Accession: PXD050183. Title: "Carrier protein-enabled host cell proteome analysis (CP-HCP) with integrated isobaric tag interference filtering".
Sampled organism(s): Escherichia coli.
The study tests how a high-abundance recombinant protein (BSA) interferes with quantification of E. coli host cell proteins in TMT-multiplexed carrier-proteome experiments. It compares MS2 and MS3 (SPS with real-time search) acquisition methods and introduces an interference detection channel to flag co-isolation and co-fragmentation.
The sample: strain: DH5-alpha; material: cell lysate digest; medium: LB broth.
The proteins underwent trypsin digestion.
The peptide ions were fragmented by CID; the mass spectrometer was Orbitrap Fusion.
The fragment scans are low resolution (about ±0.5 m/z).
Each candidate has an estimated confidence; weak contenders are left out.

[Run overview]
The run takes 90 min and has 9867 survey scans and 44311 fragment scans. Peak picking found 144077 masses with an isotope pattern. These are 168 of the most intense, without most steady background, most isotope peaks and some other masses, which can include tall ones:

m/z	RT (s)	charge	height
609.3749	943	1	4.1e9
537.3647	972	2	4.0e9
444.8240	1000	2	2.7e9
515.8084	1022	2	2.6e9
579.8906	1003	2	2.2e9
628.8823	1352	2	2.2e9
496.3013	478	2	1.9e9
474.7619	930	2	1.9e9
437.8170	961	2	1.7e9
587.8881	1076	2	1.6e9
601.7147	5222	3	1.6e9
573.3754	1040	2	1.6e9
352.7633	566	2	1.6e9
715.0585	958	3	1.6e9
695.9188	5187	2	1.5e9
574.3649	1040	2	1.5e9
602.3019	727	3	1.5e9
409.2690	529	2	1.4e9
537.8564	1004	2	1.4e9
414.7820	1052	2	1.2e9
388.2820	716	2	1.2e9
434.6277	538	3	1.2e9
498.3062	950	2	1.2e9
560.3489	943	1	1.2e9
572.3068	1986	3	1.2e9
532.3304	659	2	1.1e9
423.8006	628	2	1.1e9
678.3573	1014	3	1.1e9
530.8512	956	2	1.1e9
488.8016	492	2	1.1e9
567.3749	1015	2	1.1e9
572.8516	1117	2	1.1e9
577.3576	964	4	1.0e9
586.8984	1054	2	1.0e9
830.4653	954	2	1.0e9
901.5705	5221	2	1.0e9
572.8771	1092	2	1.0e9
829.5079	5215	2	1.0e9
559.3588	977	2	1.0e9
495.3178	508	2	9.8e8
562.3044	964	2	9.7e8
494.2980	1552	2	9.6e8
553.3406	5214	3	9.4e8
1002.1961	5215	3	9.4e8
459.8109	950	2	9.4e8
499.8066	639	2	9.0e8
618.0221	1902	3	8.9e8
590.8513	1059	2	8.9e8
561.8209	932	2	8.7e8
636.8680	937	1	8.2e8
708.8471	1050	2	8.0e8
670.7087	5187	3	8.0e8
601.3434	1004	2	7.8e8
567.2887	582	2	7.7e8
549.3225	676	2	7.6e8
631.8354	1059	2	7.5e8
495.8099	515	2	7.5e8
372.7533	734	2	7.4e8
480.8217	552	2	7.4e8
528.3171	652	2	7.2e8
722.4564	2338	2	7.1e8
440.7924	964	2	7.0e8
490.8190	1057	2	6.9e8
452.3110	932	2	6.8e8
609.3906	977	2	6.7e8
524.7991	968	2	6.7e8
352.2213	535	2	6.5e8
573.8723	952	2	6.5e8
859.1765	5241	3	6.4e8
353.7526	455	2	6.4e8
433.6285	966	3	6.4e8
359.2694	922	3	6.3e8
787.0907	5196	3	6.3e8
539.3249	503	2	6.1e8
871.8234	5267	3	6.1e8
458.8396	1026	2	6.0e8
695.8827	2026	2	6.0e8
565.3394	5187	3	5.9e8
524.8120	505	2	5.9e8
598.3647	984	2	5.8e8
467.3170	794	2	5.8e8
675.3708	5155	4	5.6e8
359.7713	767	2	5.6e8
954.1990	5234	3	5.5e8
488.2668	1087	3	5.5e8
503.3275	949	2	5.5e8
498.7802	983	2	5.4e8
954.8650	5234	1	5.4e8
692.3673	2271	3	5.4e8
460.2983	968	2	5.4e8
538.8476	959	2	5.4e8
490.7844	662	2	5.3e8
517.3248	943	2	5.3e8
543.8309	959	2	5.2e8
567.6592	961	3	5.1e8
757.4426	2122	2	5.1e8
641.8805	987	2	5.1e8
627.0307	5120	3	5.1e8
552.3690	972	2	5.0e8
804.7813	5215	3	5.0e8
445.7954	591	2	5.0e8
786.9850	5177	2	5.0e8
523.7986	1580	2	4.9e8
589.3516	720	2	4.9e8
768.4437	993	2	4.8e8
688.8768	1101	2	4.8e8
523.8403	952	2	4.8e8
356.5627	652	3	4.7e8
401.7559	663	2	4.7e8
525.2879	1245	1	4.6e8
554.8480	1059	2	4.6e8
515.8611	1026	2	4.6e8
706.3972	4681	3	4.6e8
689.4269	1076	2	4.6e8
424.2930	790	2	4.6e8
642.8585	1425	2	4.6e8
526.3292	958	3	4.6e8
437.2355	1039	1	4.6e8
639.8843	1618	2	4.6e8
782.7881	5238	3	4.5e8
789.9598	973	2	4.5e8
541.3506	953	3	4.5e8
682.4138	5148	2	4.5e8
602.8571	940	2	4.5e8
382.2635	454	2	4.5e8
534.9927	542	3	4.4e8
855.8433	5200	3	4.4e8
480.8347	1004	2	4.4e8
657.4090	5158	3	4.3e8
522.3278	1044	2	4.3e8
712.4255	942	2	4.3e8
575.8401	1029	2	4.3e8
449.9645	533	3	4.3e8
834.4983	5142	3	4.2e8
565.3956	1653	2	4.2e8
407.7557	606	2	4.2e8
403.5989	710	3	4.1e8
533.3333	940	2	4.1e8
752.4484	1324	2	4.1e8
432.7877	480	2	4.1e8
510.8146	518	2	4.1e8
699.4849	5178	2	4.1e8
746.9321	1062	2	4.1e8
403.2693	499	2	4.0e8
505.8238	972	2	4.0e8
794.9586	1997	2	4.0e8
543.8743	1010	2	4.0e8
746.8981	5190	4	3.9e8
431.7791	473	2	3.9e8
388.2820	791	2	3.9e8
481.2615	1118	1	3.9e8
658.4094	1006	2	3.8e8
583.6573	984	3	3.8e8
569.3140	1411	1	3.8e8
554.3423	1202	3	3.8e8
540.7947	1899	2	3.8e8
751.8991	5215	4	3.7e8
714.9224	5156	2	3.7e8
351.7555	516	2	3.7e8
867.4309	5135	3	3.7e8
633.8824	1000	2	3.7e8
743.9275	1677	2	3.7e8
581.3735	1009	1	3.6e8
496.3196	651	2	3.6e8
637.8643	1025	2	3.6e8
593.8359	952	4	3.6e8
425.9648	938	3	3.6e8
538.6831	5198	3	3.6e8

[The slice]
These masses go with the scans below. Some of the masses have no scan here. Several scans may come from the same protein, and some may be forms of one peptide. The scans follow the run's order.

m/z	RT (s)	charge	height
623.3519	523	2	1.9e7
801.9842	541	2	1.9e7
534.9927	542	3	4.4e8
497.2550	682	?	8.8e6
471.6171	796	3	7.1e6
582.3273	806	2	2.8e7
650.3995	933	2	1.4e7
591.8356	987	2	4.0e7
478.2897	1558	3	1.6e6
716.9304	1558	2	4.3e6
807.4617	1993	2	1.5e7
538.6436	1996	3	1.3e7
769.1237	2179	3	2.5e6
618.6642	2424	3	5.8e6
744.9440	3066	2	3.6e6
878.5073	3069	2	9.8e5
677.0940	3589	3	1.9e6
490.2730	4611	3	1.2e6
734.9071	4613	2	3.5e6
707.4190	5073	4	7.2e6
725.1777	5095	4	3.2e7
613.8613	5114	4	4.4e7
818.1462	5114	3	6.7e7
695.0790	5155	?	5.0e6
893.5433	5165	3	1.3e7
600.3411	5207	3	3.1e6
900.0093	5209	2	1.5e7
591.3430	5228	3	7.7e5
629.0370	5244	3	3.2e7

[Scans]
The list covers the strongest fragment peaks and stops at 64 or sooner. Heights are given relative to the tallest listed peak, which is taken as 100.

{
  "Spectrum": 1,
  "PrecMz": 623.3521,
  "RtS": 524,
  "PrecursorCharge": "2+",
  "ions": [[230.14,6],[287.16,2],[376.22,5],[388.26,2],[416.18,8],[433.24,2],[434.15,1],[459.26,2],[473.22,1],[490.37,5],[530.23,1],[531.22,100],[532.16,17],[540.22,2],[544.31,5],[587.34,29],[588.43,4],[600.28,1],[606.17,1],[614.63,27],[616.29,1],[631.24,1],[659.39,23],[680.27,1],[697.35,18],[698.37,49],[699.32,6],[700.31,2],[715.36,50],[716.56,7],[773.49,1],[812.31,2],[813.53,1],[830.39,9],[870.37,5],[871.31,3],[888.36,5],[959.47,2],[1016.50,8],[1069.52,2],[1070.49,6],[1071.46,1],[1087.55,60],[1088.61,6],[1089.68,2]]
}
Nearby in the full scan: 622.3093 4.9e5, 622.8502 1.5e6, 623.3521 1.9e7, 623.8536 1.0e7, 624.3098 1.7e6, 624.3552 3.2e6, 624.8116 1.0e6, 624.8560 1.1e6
Peak annotations: {"b1": 287.16, "y1": 376.22, "a2": 388.26, "b2": 416.18, "y2": 490.37, "b3": 531.22, "b3 13C": 532.16, "y3": 587.34, "y3 13C": 588.43, "p-H2O 2+": 614.63, "b4": 659.39, "y4-H2O": 697.35, "y4-NH3": 698.37, "y4-NH3 13C": 699.32, "y4": 715.36, "y4 13C": 716.56, "y5": 830.39, "b6": 870.37, "b6 13C": 871.31, "y6": 959.47}
Possible sequences:
1) [TMT6plex]-GEDQPNK[TMT6plex] 99%

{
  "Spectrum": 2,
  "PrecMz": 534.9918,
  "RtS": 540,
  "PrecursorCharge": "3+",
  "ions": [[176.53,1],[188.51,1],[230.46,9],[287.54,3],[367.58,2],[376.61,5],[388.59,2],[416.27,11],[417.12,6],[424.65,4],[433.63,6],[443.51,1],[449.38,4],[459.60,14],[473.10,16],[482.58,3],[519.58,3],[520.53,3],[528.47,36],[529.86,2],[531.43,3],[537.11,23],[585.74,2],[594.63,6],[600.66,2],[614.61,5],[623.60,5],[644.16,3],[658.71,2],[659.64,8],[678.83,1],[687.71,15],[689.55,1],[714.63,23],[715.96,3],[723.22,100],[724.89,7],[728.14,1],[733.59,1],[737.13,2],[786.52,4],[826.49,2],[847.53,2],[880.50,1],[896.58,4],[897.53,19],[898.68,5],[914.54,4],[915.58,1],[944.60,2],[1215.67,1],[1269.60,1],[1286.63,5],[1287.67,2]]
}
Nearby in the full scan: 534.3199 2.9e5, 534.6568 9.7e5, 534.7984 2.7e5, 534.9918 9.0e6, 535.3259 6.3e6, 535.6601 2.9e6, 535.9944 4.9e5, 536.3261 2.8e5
Compared with scan 1, the neutral mass is about 357.26 Da heavier. Recurring here: that scan's b1, b2, b3, b4 and y1.
Peak annotations: {"b1": 287.54, "y2 2+": 367.58, "y1": 376.61, "a2": 388.59, "b2": 416.27, "y3 2+": 424.65, "y4 2+": 473.10, "b3": 531.43, "y5 2+": 537.11, "y6 2+": 594.63, "b7 2+": 614.61, "b4": 659.64}
Possible sequences:
1) [TMT6plex]-GEDQPNK[TMT6plex]K[TMT6plex] 99%

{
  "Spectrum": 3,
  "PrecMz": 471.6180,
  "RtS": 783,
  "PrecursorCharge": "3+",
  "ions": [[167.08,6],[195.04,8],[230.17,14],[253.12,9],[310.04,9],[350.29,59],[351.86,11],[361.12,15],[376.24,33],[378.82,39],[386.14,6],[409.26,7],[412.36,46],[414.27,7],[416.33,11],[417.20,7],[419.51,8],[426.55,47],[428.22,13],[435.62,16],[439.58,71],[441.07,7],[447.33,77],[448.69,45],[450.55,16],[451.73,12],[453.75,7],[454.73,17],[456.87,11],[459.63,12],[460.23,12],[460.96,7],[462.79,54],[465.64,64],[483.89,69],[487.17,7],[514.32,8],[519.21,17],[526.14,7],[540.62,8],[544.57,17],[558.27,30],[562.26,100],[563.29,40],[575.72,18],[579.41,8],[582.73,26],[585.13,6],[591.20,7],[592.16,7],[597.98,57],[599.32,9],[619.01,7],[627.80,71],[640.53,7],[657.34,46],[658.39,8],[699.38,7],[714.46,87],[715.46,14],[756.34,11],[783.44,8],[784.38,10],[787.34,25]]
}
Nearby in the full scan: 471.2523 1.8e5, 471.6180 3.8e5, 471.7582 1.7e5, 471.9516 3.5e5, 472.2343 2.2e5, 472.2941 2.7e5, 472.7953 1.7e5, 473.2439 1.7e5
Peak annotations: {"y4 2+": 350.29, "y1": 376.24, "y5 2+": 378.82, "b2": 416.33, "b7 2+": 426.55, "y6 2+": 428.22, "y2": 447.33, "y7-H2O 2+": 454.73, "p-H2O 3+": 465.64, "b8 2+": 483.89, "b3": 487.17, "b9 2+": 519.21, "b4": 558.27, "y3": 562.26, "y3 13C": 563.29, "b5": 657.34, "b5 13C": 658.39, "y4": 699.38, "b6": 714.46, "b6 13C": 715.46, "y5": 756.34}
Possible sequences:
1) [TMT6plex]-SVAAVGHDAK[TMT6plex] 99%

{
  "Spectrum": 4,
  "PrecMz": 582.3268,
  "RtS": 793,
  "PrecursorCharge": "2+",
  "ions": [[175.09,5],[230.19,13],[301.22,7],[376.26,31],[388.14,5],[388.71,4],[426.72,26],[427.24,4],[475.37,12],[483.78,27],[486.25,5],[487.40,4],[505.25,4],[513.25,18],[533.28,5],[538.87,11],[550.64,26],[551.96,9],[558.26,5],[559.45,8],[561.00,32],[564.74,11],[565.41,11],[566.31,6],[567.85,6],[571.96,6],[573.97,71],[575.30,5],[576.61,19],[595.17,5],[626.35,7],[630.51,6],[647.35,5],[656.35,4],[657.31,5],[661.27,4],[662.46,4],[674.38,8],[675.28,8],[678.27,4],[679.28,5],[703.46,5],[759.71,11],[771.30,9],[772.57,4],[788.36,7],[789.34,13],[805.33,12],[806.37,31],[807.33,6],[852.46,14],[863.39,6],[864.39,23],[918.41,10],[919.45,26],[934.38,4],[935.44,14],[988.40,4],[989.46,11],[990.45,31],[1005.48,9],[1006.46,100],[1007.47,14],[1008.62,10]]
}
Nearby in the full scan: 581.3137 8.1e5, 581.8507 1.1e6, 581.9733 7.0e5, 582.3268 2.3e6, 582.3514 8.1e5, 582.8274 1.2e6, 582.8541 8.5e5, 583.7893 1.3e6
Peak annotations: {"y1": 175.09, "b1": 301.22, "b3": 486.25, "b5-H2O": 656.35, "b5-NH3": 657.31, "y6-NH3": 661.27, "b5": 674.38, "y6": 678.27, "y7-NH3": 789.34, "b6": 805.33, "y7": 806.37, "y7 13C": 807.33, "y8": 863.39, "b7": 918.41, "b8": 989.46}
Possible sequences:
1) [TMT6plex]-AGQTSMIAR 99%

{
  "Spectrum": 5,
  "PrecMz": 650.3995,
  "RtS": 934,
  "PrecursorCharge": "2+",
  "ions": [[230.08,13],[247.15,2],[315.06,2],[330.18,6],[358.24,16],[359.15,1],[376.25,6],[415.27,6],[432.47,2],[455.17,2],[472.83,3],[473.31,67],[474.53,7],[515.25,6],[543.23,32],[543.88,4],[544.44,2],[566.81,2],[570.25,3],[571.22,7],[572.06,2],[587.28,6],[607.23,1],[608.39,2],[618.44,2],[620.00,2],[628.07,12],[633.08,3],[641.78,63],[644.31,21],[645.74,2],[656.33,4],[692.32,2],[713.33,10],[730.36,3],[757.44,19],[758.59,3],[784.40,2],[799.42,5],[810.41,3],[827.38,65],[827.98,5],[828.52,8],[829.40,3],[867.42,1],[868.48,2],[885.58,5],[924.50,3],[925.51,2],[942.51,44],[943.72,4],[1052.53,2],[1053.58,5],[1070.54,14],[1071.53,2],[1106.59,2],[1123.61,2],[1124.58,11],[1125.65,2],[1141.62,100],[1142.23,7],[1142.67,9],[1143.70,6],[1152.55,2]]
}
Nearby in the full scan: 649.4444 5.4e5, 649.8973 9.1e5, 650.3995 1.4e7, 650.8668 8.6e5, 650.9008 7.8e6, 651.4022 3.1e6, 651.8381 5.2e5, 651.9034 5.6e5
Peak annotations: {"a1": 330.18, "b1 or y1-H2O": 358.24, "y1": 376.25, "b2": 415.27, "y2": 473.31, "a3": 515.25, "b3": 543.23, "y3-NH3": 570.25, "y3": 587.28, "p-H2O 2+": 641.78, "y4": 644.31, "b4": 656.33, "b5": 713.33, "y5": 757.44, "y5 13C": 758.59, "a6": 799.42, "b6-NH3": 810.41, "b6": 827.38, "y6-NH3": 868.48, "y6": 885.58, "b7": 924.50, "y7": 942.51}
Possible sequences:
1) [TMT6plex]-QGQLGNPK[TMT6plex] 99%

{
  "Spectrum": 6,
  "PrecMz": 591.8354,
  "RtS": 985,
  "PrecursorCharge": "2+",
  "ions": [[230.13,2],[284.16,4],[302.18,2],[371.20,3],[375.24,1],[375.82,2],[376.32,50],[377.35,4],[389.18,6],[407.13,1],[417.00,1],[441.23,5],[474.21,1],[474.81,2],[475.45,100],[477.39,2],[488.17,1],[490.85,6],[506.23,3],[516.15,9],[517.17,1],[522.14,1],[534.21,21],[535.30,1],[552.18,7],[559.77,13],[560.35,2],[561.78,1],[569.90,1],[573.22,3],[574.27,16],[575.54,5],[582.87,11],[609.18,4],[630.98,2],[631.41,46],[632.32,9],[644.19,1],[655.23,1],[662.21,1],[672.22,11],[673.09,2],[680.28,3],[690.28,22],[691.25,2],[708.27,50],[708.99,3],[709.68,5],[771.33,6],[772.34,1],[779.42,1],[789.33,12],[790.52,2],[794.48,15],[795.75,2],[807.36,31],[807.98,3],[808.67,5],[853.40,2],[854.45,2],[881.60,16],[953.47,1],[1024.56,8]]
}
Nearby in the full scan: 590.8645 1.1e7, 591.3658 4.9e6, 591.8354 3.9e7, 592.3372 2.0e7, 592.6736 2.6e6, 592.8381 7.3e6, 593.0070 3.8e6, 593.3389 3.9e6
Peak annotations: {"b3-H2O": 284.16, "b3": 302.18, "b4-H2O": 371.20, "y1": 376.32, "y1 13C": 377.35, "b4": 389.18, "y6 2+": 441.23, "y2": 475.45, "y7 2+": 490.85, "b5-H2O": 534.21, "b5-H2O 13C": 535.30, "b5": 552.18, "y3": 574.27, "p-H2O 2+": 582.87, "b6": 609.18, "y4": 631.41, "y4 13C": 632.32, "a7": 680.28, "b7-H2O": 690.28, "b7-H2O 13C": 691.25, "b7": 708.27, "b8-H2O": 789.33, "b8-H2O 13C": 790.52, "y5": 794.48, "b8": 807.36, "y6": 881.60}
Possible sequences:
1) DSVSYGVVK[TMT6plex] 99%

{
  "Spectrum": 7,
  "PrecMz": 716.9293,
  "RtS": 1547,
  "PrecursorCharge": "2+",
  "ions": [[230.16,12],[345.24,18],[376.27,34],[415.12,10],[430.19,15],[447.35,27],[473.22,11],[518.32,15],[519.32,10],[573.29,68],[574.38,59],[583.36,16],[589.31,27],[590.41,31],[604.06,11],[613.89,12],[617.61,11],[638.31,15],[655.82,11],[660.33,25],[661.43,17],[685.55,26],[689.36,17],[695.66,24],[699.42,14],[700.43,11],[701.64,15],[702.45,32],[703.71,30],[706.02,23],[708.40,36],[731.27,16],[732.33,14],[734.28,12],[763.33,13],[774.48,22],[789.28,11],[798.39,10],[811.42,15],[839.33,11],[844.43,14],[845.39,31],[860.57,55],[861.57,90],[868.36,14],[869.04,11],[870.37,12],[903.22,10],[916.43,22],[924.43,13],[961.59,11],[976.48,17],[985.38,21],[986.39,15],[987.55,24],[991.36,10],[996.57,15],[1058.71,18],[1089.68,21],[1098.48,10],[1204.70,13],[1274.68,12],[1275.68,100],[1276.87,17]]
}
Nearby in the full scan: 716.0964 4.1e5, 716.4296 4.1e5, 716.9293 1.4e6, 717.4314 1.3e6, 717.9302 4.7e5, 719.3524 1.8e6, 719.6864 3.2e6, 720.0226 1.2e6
Peak annotations: {"b1": 345.24, "y1": 376.27, "a2 or y2-NH3": 430.19, "y2": 447.35, "y3": 518.32, "b3": 573.29, "y4": 589.31, "b4": 660.33, "y5": 702.45, "p-H2O 2+": 708.40, "b5": 731.27, "b6": 844.43, "y7": 860.57}
Possible sequences:
1) [TMT6plex]-DLDSAIAAAK[TMT6plex] 99%

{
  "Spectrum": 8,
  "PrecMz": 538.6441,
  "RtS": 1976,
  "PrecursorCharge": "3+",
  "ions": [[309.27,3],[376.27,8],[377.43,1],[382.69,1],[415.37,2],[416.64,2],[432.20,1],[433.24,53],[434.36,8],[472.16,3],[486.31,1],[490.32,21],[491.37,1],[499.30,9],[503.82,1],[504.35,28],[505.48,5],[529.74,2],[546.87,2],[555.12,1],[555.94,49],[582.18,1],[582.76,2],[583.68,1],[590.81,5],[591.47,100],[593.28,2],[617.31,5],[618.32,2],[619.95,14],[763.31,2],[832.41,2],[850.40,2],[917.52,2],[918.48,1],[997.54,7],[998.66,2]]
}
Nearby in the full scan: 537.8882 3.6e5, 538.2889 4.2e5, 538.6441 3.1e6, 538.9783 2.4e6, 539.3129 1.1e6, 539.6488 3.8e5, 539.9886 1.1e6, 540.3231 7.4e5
Peak annotations: {"y4 2+": 309.27, "y1": 376.27, "y1 13C": 377.43, "b7-H2O 2+": 416.64, "y2": 433.24, "y2 13C": 434.36, "y8 2+ or b8-H2O 2+": 490.32, "b8 2+": 499.30, "y3": 504.35, "y3 13C": 505.48, "b9 2+": 555.94, "b10 2+": 591.47, "b11 2+": 619.95, "b7-H2O": 832.41, "b7": 850.40, "b8": 997.54, "b8 13C": 998.66}
Possible sequences:
1) [TMT6plex]-FSNGGASFIAGK[TMT6plex] 99%

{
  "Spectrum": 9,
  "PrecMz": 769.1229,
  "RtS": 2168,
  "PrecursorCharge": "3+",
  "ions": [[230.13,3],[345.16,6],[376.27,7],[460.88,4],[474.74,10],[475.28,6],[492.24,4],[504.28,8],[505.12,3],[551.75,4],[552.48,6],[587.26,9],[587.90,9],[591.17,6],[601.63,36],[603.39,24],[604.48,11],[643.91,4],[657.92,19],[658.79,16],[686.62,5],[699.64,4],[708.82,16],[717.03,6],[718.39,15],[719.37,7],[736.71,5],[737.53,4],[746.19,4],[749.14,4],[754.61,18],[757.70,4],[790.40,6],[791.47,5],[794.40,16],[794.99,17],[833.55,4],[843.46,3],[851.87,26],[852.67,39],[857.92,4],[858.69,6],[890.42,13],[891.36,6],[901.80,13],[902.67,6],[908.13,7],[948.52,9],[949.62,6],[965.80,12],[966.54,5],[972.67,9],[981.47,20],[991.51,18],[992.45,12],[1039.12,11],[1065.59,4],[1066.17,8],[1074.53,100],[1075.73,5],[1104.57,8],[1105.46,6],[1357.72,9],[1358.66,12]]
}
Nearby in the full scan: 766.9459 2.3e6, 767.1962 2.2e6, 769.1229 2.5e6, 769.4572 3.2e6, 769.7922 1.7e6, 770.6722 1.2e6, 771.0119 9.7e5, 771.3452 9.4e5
Peak annotations: {"b1": 345.16, "y1": 376.27, "b4 2+": 474.74, "b2": 492.24, "y2": 504.28, "y2 13C": 505.12, "b3": 591.17, "b7 2+": 601.63, "y3": 603.39, "y3 13C": 604.48, "b8 2+": 657.92, "b9 2+": 708.82, "y4": 718.39, "y4 13C": 719.37, "b11 2+": 794.40, "y5": 833.55, "b12 2+": 851.87, "y12 2+": 857.92, "y6": 890.42, "y6 13C": 891.36, "b13 2+": 901.80, "b4": 948.52, "b4 13C": 949.62, "b14 2+": 965.80, "y14 2+": 981.47, "y7": 991.51, "y7 13C": 992.45, "y8": 1104.57, "y8 13C": 1105.46, "y11": 1357.72}
Possible sequences:
1) [TMT6plex]-DFVK[TMT6plex]PGVITGDDVQK[TMT6plex] 99%

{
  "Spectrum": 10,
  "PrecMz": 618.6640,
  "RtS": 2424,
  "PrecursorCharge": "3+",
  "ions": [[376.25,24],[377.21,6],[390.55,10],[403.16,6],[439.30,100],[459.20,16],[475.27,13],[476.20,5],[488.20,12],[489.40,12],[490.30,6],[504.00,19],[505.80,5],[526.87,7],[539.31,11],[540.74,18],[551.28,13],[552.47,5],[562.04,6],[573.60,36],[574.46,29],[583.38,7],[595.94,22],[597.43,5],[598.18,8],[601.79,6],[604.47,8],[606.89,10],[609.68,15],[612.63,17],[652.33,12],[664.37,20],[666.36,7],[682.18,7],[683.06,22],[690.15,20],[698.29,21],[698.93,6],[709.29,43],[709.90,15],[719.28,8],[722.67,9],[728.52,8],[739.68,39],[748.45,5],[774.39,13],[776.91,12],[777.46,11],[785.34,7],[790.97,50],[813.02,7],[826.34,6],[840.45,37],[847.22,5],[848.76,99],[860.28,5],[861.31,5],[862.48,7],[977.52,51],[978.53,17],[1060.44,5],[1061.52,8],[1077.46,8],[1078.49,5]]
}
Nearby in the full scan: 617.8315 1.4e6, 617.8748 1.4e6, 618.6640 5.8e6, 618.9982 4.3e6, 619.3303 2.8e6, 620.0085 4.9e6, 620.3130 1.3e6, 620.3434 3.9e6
Peak annotations: {"b6 2+": 439.30, "b3": 459.20, "b7 2+": 504.00, "b8 2+": 539.31, "y4": 551.28, "y4 13C": 552.47, "b9 2+": 595.94, "p-H2O 3+": 612.63, "b10 2+": 652.33, "y5": 664.37, "y11 2+": 698.29, "b11 2+": 709.29, "y6": 777.46, "b12 2+": 790.97, "b13 2+": 840.45, "y8": 977.52, "y8 13C": 978.53, "b8-NH3": 1060.44, "b8": 1077.46, "b8 13C": 1078.49}
Possible sequences:
1) [TMT6plex]-GGDRFDEAIINYVR 99%

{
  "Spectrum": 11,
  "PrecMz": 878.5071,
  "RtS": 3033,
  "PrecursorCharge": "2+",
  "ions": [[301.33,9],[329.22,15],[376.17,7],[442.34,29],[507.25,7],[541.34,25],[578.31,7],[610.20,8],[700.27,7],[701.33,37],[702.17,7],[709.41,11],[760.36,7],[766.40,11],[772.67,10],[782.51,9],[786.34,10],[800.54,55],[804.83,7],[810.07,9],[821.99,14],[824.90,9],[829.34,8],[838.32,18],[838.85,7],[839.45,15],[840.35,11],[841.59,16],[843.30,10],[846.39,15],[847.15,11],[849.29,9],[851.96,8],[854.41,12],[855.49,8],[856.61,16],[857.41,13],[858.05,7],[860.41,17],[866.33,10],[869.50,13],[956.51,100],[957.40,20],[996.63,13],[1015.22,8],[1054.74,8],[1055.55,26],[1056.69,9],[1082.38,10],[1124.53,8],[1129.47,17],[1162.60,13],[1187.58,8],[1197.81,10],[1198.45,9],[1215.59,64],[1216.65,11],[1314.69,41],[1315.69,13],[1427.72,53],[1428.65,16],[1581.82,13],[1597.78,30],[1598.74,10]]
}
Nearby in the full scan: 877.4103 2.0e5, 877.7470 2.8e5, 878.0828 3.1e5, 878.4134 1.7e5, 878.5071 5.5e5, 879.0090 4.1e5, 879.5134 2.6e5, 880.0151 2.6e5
Peak annotations: {"a1": 301.33, "b1": 329.22, "b2": 442.34, "b3": 541.34, "b4": 701.33, "b4 13C": 702.17, "y7": 760.36, "b5-H2O": 782.51, "b5": 800.54, "y9": 956.51, "y9 13C": 957.40, "b7": 996.63, "y10": 1055.55, "y10 13C": 1056.69, "b9": 1124.53, "y11": 1215.59, "y11 13C": 1216.65, "y12": 1314.69, "y12 13C": 1315.69, "y13": 1427.72, "y13 13C": 1428.65, "b13": 1581.82}
Possible sequences:
1) [TMT6plex]-VLVC[Carbamidomethyl]VPVGATQVER 99%

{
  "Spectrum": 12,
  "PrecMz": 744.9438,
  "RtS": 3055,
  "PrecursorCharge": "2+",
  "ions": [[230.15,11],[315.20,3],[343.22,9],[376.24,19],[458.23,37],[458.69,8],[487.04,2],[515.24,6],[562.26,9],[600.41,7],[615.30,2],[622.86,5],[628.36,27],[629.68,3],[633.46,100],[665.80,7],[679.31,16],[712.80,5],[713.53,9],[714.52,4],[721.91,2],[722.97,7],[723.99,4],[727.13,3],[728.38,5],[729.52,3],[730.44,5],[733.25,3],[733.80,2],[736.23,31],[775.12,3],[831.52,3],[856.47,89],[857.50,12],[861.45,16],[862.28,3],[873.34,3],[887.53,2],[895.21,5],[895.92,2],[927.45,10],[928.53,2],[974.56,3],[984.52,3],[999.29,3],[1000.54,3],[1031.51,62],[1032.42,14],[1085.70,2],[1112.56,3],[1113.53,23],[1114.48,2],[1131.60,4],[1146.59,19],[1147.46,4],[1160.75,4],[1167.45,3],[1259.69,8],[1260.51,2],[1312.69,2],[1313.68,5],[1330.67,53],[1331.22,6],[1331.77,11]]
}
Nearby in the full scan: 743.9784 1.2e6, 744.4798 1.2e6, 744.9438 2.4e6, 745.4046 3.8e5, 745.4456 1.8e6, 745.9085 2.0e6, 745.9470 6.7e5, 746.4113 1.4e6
Peak annotations: {"a1": 315.20, "b1": 343.22, "y1": 376.24, "b2": 458.23, "b3": 515.24, "y3": 562.26, "a4": 600.41, "y4-H2O": 615.30, "b4": 628.36, "y4": 633.46, "a5": 713.53, "y5-H2O": 730.44, "p-H2O 2+": 736.23, "b6": 856.47, "b6 13C": 857.50, "y6": 861.45, "y6 13C": 862.28, "b7": 927.45, "b7 13C": 928.53, "y7": 974.56, "b8": 984.52, "y8": 1031.51, "y8 13C": 1032.42, "b9": 1113.53, "b9 13C": 1114.48, "y9": 1146.59, "y9 13C": 1147.46}
Possible sequences:
1) [TMT6plex]-IDGLLDAGEK[TMT6plex] 99%

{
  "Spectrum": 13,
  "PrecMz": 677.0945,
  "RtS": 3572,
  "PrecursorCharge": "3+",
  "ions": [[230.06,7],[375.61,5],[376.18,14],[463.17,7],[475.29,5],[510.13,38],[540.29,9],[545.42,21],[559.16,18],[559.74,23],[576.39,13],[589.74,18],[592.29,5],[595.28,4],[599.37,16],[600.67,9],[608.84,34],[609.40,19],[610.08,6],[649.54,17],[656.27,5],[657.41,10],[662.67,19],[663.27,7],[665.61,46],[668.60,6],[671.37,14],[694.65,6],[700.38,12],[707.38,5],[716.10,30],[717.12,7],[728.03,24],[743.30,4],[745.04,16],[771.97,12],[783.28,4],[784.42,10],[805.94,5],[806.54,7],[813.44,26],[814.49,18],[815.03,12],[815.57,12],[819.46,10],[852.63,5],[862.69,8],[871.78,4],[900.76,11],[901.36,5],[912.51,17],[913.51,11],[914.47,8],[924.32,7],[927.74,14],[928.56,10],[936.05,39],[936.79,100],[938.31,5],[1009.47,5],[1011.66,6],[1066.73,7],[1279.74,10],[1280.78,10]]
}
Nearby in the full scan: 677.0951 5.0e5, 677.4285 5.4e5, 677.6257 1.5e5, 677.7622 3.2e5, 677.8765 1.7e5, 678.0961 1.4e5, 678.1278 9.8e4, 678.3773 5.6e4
Peak annotations: {"b2 2+": 375.61, "b5 2+": 510.13, "b6 2+": 559.74, "y5": 599.37, "b7 2+": 608.84, "b8 2+": 665.61, "p-H2O 3+": 671.37, "y6": 700.38, "b9 2+": 716.10, "b11-H2O 2+": 805.94, "y7": 813.44, "b11 2+": 815.03, "a3 or y13 2+": 819.46, "b12-H2O 2+": 862.69, "b12 2+": 871.78, "y8": 912.51, "y8 13C": 913.51, "y9": 1011.66, "y12": 1279.74, "y12 13C": 1280.78}
Possible sequences:
1) [TMT6plex]-YK[TMT6plex]PGNVVLTPTILR 99%

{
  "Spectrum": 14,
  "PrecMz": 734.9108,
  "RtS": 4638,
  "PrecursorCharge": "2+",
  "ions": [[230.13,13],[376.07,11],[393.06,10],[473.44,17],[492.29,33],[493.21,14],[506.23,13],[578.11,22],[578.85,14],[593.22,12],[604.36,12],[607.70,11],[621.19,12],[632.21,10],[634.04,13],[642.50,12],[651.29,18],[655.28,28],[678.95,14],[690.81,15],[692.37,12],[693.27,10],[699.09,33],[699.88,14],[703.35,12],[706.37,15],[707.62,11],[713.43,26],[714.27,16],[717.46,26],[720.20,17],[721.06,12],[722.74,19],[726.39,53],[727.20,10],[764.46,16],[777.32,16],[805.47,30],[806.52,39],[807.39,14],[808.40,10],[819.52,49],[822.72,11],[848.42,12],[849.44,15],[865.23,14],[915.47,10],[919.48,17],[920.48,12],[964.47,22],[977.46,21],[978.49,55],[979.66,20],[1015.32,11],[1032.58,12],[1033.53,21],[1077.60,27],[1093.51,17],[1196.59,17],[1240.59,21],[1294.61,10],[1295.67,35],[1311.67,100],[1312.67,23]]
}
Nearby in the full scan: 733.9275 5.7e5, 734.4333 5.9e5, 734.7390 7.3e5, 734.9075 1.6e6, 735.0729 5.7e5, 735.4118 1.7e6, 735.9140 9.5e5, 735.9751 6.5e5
Against scan 10, the neutral mass is about 385.16 Da lighter. Recurring here: that scan's y6 and y8. Moved by the same mass: scan 10's b8 to 692.37 (b4 here).
Peak annotations: {"b2": 492.29, "b2 13C": 493.21, "a3": 593.22, "b3": 621.19, "b4": 692.37, "p-H2O 2+": 726.39, "y6": 777.32, "b5": 805.47, "y7": 848.42, "y8": 977.46, "b7": 1032.58, "b9": 1294.61}
Possible sequences:
1) [TMT6plex]-FDEAIINYVR 90%

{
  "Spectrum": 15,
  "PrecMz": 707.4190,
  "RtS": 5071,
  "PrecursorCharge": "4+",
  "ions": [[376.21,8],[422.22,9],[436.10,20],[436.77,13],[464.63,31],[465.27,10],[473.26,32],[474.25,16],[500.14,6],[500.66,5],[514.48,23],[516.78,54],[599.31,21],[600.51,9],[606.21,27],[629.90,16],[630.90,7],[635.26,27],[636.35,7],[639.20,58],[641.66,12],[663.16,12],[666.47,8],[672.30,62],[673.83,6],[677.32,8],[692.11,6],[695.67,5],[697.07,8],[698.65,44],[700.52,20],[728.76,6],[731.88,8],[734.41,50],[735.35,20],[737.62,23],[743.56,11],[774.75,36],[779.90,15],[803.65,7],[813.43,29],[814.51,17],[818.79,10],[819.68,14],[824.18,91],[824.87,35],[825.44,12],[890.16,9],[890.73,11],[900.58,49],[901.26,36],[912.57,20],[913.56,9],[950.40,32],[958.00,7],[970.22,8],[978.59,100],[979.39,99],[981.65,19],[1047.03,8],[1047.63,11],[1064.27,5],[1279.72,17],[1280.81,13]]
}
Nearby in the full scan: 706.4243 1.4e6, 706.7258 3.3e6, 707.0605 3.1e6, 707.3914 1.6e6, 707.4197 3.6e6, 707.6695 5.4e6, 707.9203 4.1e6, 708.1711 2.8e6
Compared with scan 13, the neutral mass is about 797.39 Da heavier. The peaks in common include scan 13's y5, y6, y7, y8 and y12. Shifted by that mass, divided by the ion's charge: scan 13's b2 2+ to 774.75 (b10 2+ here), b6 2+ to 958.00 (b14 2+ here), b8 2+ to 1064.27 (b16 2+ here).
Peak annotations: {"b6 2+ or a2": 436.10, "b7 2+": 464.63, "b8 2+": 514.48, "y5": 599.31, "y5 13C": 600.51, "b13 3+": 606.21, "b4": 635.26, "b4 13C": 636.35, "b14 3+": 639.20, "b15 3+": 672.30, "y17 3+": 698.65, "y6": 700.52, "b5": 734.41, "b5 13C": 735.35, "b17 3+": 743.56, "b10 2+": 774.75, "y7": 813.43, "y7 13C": 814.51, "y14 2+": 900.58, "y8": 912.57, "y8 13C": 913.56, "y15 2+": 950.40, "b14 2+": 958.00, "y16 2+": 978.59, "y17 2+": 1047.03, "b16 2+": 1064.27, "y12": 1279.72, "y12 13C": 1280.81}
Possible sequences:
1) [TMT6plex]-SFGNVHGVYK[TMT6plex]PGNVVLTPTILR 99%

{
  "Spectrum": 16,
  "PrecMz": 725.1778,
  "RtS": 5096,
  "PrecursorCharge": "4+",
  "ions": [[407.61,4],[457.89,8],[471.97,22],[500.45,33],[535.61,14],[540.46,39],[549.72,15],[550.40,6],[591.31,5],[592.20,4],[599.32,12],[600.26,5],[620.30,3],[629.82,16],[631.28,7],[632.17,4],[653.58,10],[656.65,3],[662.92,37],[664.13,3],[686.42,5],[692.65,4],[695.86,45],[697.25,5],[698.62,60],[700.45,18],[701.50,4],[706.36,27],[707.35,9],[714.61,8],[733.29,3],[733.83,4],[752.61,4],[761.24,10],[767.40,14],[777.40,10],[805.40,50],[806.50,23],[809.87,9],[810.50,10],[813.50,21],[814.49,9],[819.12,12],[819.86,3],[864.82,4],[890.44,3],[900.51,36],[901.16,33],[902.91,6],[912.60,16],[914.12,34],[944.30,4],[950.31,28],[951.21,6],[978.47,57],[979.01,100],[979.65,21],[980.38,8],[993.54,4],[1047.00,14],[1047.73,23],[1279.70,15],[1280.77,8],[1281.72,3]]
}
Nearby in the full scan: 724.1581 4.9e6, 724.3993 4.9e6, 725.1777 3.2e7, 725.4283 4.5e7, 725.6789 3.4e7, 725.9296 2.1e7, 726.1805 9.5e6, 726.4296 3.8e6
Compared with scan 15, the neutral mass is about 71.04 Da heavier. The peaks in common include scan 15's y7, y8, y12, y14 2+, y15 2+, y16 2+, y17 2+ and y17 3+. Shifted by that mass, divided by the ion's charge: that scan's b4 to 706.36 (b5 here), b5 to 805.40 (b6 here), b7 2+ to 500.45 (b8 2+ here), b8 2+ to 549.72 (b9 2+ here), b10 2+ to 809.87 (b11 2+ here).
Peak annotations: {"b7 2+": 471.97, "b8 2+": 500.45, "b11 3+": 540.46, "b9 2+": 549.72, "y5": 599.32, "y5 13C": 600.26, "b14 3+": 629.82, "b15 3+": 662.92, "b16 3+": 695.86, "y17 3+": 698.62, "y6": 700.45, "y6 13C": 701.50, "b5": 706.36, "b5 13C": 707.35, "b18 3+": 767.40, "a6": 777.40, "b6": 805.40, "b6 13C": 806.50, "b11 2+": 809.87, "y7": 813.50, "y7 13C": 814.49, "y13 2+": 819.12, "y14 2+": 900.51, "y8": 912.60, "b14 2+": 944.30, "y15 2+": 950.31, "y16 2+": 979.01, "y17 2+": 1047.00, "y12": 1279.70, "y12 13C": 1280.77}
Possible sequences:
1) [TMT6plex]-ASFGNVHGVYK[TMT6plex]PGNVVLTPTILR 99%

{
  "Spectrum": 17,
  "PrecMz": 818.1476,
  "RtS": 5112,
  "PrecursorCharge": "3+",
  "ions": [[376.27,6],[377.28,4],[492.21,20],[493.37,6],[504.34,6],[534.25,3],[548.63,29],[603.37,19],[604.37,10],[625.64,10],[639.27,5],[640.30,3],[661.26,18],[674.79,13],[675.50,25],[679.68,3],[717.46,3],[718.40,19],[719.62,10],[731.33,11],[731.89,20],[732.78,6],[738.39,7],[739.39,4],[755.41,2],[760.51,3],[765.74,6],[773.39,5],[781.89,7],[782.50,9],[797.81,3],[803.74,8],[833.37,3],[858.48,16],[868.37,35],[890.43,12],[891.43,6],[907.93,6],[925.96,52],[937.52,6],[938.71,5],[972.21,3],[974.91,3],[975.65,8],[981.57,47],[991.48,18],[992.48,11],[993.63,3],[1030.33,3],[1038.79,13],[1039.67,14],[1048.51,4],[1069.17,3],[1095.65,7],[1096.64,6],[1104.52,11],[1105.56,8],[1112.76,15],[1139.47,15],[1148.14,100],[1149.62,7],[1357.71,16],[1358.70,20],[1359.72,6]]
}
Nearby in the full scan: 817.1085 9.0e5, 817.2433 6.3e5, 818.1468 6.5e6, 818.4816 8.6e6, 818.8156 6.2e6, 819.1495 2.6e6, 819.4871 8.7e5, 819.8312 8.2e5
Compared with scan 9, the neutral mass is about 147.07 Da heavier. Shared peaks include that scan's y3, y4, y5, y6, y7, y8, y11 and y14 2+. Shifted by that mass, divided by the ion's charge: that scan's b1 to 492.21 (b2 here), b2 to 639.27 (b3 here), b3 to 738.39 (b4 here), b4 to 1095.65 (b5 here), b4 2+ to 548.63 (b5 2+ here).
Peak annotations: {"y1": 376.27, "b2": 492.21, "b2 13C": 493.37, "y2": 504.34, "b5 2+": 548.63, "y3": 603.37, "y3 13C": 604.37, "b7 2+": 625.64, "b3": 639.27, "b8 2+": 674.79, "y4": 718.40, "b9 2+": 731.89, "b4": 738.39, "b4 13C": 739.39, "b10 2+": 781.89, "y5": 833.37, "y12 2+": 858.48, "b12 2+": 868.37, "y6": 890.43, "y6 13C": 891.43, "b13 2+": 925.96, "b14 2+": 974.91, "y14 2+": 981.57, "y7": 991.48, "y7 13C": 992.48, "y15 2+": 1038.79, "b5": 1095.65, "b5 13C": 1096.64, "y8": 1104.52, "y8 13C": 1105.56, "y11": 1357.71}
Possible sequences:
1) [TMT6plex]-FDFVK[TMT6plex]PGVITGDDVQK[TMT6plex] 99%

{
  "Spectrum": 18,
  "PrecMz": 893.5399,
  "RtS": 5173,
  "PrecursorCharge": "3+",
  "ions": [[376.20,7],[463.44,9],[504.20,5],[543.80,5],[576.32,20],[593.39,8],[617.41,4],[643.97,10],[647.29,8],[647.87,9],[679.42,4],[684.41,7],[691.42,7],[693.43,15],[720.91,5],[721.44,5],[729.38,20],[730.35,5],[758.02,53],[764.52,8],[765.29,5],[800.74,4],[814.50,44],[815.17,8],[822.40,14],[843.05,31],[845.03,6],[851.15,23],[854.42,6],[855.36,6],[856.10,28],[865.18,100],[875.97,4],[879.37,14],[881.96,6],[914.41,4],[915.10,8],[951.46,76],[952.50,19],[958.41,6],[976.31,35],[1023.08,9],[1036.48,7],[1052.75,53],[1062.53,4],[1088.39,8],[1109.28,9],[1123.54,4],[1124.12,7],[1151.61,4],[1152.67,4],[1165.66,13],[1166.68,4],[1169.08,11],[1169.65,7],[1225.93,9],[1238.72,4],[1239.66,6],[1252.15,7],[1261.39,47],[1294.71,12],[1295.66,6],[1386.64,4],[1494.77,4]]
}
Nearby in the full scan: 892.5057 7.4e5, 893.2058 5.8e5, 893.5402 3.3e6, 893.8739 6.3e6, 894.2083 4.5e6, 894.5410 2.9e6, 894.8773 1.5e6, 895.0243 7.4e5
Compared with scan 8, the neutral mass is about 1064.69 Da heavier. The peaks in common include scan 8's y1 and y3. Moved by the same mass, divided by the ion's charge: scan 8's b10 2+ to 1123.54 (b18 2+ here).
Peak annotations: {"y1": 376.20, "y3": 504.20, "y10 2+": 576.32, "y4": 617.41, "b8 2+": 647.87, "y12 2+": 693.43, "b9 2+": 720.91, "a3": 729.38, "y5 or b10 2+": 764.52, "b11 2+": 822.40, "b13 2+": 879.37, "b14 2+": 914.41, "b16-NH3 2+ or b16-H2O 2+": 1023.08, "y9": 1036.48, "b18 2+": 1123.54, "y10": 1151.61, "b7": 1165.66, "b7 13C": 1166.68, "y11": 1238.72}
Possible sequences:
1) [TMT6plex]-VK[TMT6plex]APVIVQFSN[Deamidated]GGASFIAGK[TMT6plex] 95%

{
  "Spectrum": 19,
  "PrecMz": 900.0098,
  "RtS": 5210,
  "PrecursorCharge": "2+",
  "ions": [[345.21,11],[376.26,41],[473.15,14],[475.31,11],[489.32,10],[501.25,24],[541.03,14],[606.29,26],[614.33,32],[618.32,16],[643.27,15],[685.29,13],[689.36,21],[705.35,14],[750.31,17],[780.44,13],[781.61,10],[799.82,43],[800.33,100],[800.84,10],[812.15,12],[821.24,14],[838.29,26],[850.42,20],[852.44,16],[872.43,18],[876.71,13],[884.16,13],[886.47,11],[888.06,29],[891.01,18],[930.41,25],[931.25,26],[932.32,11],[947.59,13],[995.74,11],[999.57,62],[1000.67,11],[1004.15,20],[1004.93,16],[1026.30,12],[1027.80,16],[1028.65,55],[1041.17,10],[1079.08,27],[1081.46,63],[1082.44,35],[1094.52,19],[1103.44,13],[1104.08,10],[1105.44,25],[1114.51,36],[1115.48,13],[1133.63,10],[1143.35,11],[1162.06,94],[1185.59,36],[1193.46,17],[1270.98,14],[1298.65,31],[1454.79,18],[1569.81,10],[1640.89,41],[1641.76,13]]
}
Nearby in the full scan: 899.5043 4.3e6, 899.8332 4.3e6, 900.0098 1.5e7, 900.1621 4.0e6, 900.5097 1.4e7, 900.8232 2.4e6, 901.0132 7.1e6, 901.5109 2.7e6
Peak annotations: {"b1": 345.21, "y1": 376.26, "a3": 473.15, "b3": 501.25, "y3": 606.29, "b4": 614.33, "b5": 685.29, "y4": 705.35, "b6": 800.33, "y5": 852.44, "p-H2O 2+": 891.01, "b7": 947.59, "y6": 999.57, "y6 13C": 1000.67, "b8": 1094.52, "y7": 1114.51, "y7 13C": 1115.48, "y8": 1185.59, "b9": 1193.46, "y9": 1298.65, "y11": 1454.79}
Possible sequences:
1) [TMT6plex]-DGVIADFFVTEK[TMT6plex] 99%

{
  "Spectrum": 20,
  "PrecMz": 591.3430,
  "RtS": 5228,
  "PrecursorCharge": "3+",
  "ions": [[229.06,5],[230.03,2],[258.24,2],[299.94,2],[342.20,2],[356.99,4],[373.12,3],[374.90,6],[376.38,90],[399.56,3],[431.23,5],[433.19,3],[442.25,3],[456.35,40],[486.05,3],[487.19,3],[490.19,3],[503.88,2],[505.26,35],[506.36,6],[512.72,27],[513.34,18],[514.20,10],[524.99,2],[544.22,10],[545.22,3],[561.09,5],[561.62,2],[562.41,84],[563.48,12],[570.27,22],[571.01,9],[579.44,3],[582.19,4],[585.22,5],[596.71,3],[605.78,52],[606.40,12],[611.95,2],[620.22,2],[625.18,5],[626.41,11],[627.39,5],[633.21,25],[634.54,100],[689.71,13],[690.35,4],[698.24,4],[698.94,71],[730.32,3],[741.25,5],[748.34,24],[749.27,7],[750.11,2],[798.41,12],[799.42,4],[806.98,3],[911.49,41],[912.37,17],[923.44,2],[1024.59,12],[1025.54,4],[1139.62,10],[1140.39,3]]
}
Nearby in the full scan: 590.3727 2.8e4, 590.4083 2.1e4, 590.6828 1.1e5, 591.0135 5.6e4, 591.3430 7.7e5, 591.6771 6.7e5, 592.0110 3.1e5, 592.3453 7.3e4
Relative to scan 12, the neutral mass is about 283.13 Da heavier. The peaks in common include scan 12's y1, y3 and y4. Shifted by that mass: scan 12's b1 to 626.41 (b3 here), b2 to 741.25 (b4 here), b3 to 798.41 (b5 here), b4 to 911.49 (b6 here), b6 to 1139.62 (b8 here).
Peak annotations: {"y1": 376.38, "y6 2+": 431.23, "b6 2+": 456.35, "y2": 505.26, "y2 13C": 506.36, "b7 2+": 512.72, "b2": 513.34, "y3-H2O": 544.22, "y3-H2O 13C": 545.22, "y3": 562.41, "y3 13C": 563.48, "b8 2+": 570.27, "b9 2+": 605.78, "b3": 626.41, "b3 13C": 627.39, "y4": 633.21, "b10 2+": 634.54, "b11 2+": 698.94, "y5-H2O": 730.32, "b4": 741.25, "y5": 748.34, "y5 13C": 749.27, "b5": 798.41, "b5 13C": 799.42, "b6": 911.49, "b6 13C": 912.37, "b7": 1024.59, "b7 13C": 1025.54, "b8": 1139.62}
Possible sequences:
1) [TMT6plex]-PWIDGLLDAGEK[TMT6plex] 99%

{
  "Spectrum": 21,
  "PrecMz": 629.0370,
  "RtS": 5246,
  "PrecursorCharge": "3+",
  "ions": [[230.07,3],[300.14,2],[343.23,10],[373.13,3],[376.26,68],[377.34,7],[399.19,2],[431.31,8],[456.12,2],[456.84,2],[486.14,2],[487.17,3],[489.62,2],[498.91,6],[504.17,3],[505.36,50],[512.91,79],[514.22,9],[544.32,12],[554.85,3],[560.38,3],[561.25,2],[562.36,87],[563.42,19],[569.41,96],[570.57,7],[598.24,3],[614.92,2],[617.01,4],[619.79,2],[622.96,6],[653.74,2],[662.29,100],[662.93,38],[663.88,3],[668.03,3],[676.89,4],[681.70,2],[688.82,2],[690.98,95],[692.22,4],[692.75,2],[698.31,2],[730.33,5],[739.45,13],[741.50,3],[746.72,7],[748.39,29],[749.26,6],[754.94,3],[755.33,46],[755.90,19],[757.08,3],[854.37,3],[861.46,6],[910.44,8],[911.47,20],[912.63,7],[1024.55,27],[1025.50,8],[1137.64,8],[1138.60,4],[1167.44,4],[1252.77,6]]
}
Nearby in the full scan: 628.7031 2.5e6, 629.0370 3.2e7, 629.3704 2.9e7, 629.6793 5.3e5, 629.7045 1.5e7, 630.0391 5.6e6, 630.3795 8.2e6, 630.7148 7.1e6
Relative to scan 20, this peptide measures about 113.08 Da heavier. Recurring here: that scan's y1, y2, y3, y5 and y6 2+. Shifted by that mass, divided by the ion's charge: scan 20's b3 to 739.45 (b4 here), b4 to 854.37 (b5 here), b5 to 911.47 (b6 here), b6 to 1024.55 (b7 here), b6 2+ to 512.91 (b7 2+ here).
Peak annotations: {"b1": 343.23, "y1": 376.26, "y1 13C": 377.34, "y6 2+": 431.31, "y2": 505.36, "b7 2+": 512.91, "y3-H2O": 544.32, "b8-H2O 2+": 560.38, "y3": 562.36, "y3 13C": 563.42, "b8 2+": 569.41, "b10 2+": 662.29, "b11 2+": 690.98, "y5-H2O": 730.33, "b4": 739.45, "y5": 748.39, "y5 13C": 749.26, "b12 2+": 755.33, "b5": 854.37, "y6": 861.46, "b6": 911.47, "b6 13C": 912.63, "b7": 1024.55, "b7 13C": 1025.50, "b8": 1137.64, "b8 13C": 1138.60, "b9": 1252.77}
Possible sequences:
1) [TMT6plex]-LPWIDGLLDAGEK[TMT6plex] 99%

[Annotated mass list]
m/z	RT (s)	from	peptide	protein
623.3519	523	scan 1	[TMT6plex]-GEDQPNK[TMT6plex]	fbaA
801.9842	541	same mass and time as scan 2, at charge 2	[TMT6plex]-GEDQPNK[TMT6plex]K[TMT6plex]	fbaA
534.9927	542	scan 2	[TMT6plex]-GEDQPNK[TMT6plex]K[TMT6plex]	fbaA
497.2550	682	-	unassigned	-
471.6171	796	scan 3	[TMT6plex]-SVAAVGHDAK[TMT6plex]	mreB
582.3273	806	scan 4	[TMT6plex]-AGQTSMIAR	fbaA
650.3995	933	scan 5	[TMT6plex]-QGQLGNPK[TMT6plex]	fbaA
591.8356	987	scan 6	DSVSYGVVK[TMT6plex]	fbaA
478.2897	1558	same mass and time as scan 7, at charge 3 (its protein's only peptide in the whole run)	[TMT6plex]-DLDSAIAAAK[TMT6plex]	pdxK (rests on one peptide)
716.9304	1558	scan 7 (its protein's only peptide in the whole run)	[TMT6plex]-DLDSAIAAAK[TMT6plex]	pdxK (rests on one peptide)
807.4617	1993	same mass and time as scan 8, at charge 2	[TMT6plex]-FSNGGASFIAGK[TMT6plex]	fbaA
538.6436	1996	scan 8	[TMT6plex]-FSNGGASFIAGK[TMT6plex]	fbaA
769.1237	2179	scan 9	[TMT6plex]-DFVK[TMT6plex]PGVITGDDVQK[TMT6plex]	fbaA
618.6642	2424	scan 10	[TMT6plex]-GGDRFDEAIINYVR	mreB
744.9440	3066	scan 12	[TMT6plex]-IDGLLDAGEK[TMT6plex]	fbaA
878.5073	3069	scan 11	[TMT6plex]-VLVC[Carbamidomethyl]VPVGATQVER	mreB
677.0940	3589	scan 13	[TMT6plex]-YK[TMT6plex]PGNVVLTPTILR	fbaA
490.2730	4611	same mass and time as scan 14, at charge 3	[TMT6plex]-FDEAIINYVR	mreB
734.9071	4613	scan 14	[TMT6plex]-FDEAIINYVR	mreB
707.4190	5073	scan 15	[TMT6plex]-SFGNVHGVYK[TMT6plex]PGNVVLTPTILR	fbaA
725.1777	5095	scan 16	[TMT6plex]-ASFGNVHGVYK[TMT6plex]PGNVVLTPTILR	fbaA
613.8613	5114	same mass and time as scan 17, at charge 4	[TMT6plex]-FDFVK[TMT6plex]PGVITGDDVQK[TMT6plex]	fbaA
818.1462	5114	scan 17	[TMT6plex]-FDFVK[TMT6plex]PGVITGDDVQK[TMT6plex]	fbaA
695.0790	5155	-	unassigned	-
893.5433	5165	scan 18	[TMT6plex]-VK[TMT6plex]APVIVQFSN[Deamidated]GGASFIAGK[TMT6plex]	fbaA
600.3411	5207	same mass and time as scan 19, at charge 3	[TMT6plex]-DGVIADFFVTEK[TMT6plex]	mreB
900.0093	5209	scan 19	[TMT6plex]-DGVIADFFVTEK[TMT6plex]	mreB
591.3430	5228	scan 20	[TMT6plex]-PWIDGLLDAGEK[TMT6plex]	fbaA
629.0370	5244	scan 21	[TMT6plex]-LPWIDGLLDAGEK[TMT6plex]	fbaA

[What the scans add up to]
- Scans 1, 2, 4, 5, 6, 8, 9, 12, 13, 15, 16, 17, 18, 20 and 21: 15 peptides of Fructose-bisphosphate aldolase class 2 (fbaA, P0AB72). These scans cover residues 5-20, 53-72, 117-129, 221-243, 277-285, 312-327 and 337-345 of its 359 residues.
- Scans 3, 10, 11, 14 and 19: 5 peptides of Cell shape-determining protein MreB (mreB, P0A9X4). These scans cover residues 51-60, 78-89, 110-123 and 190-203 of its 347 residues.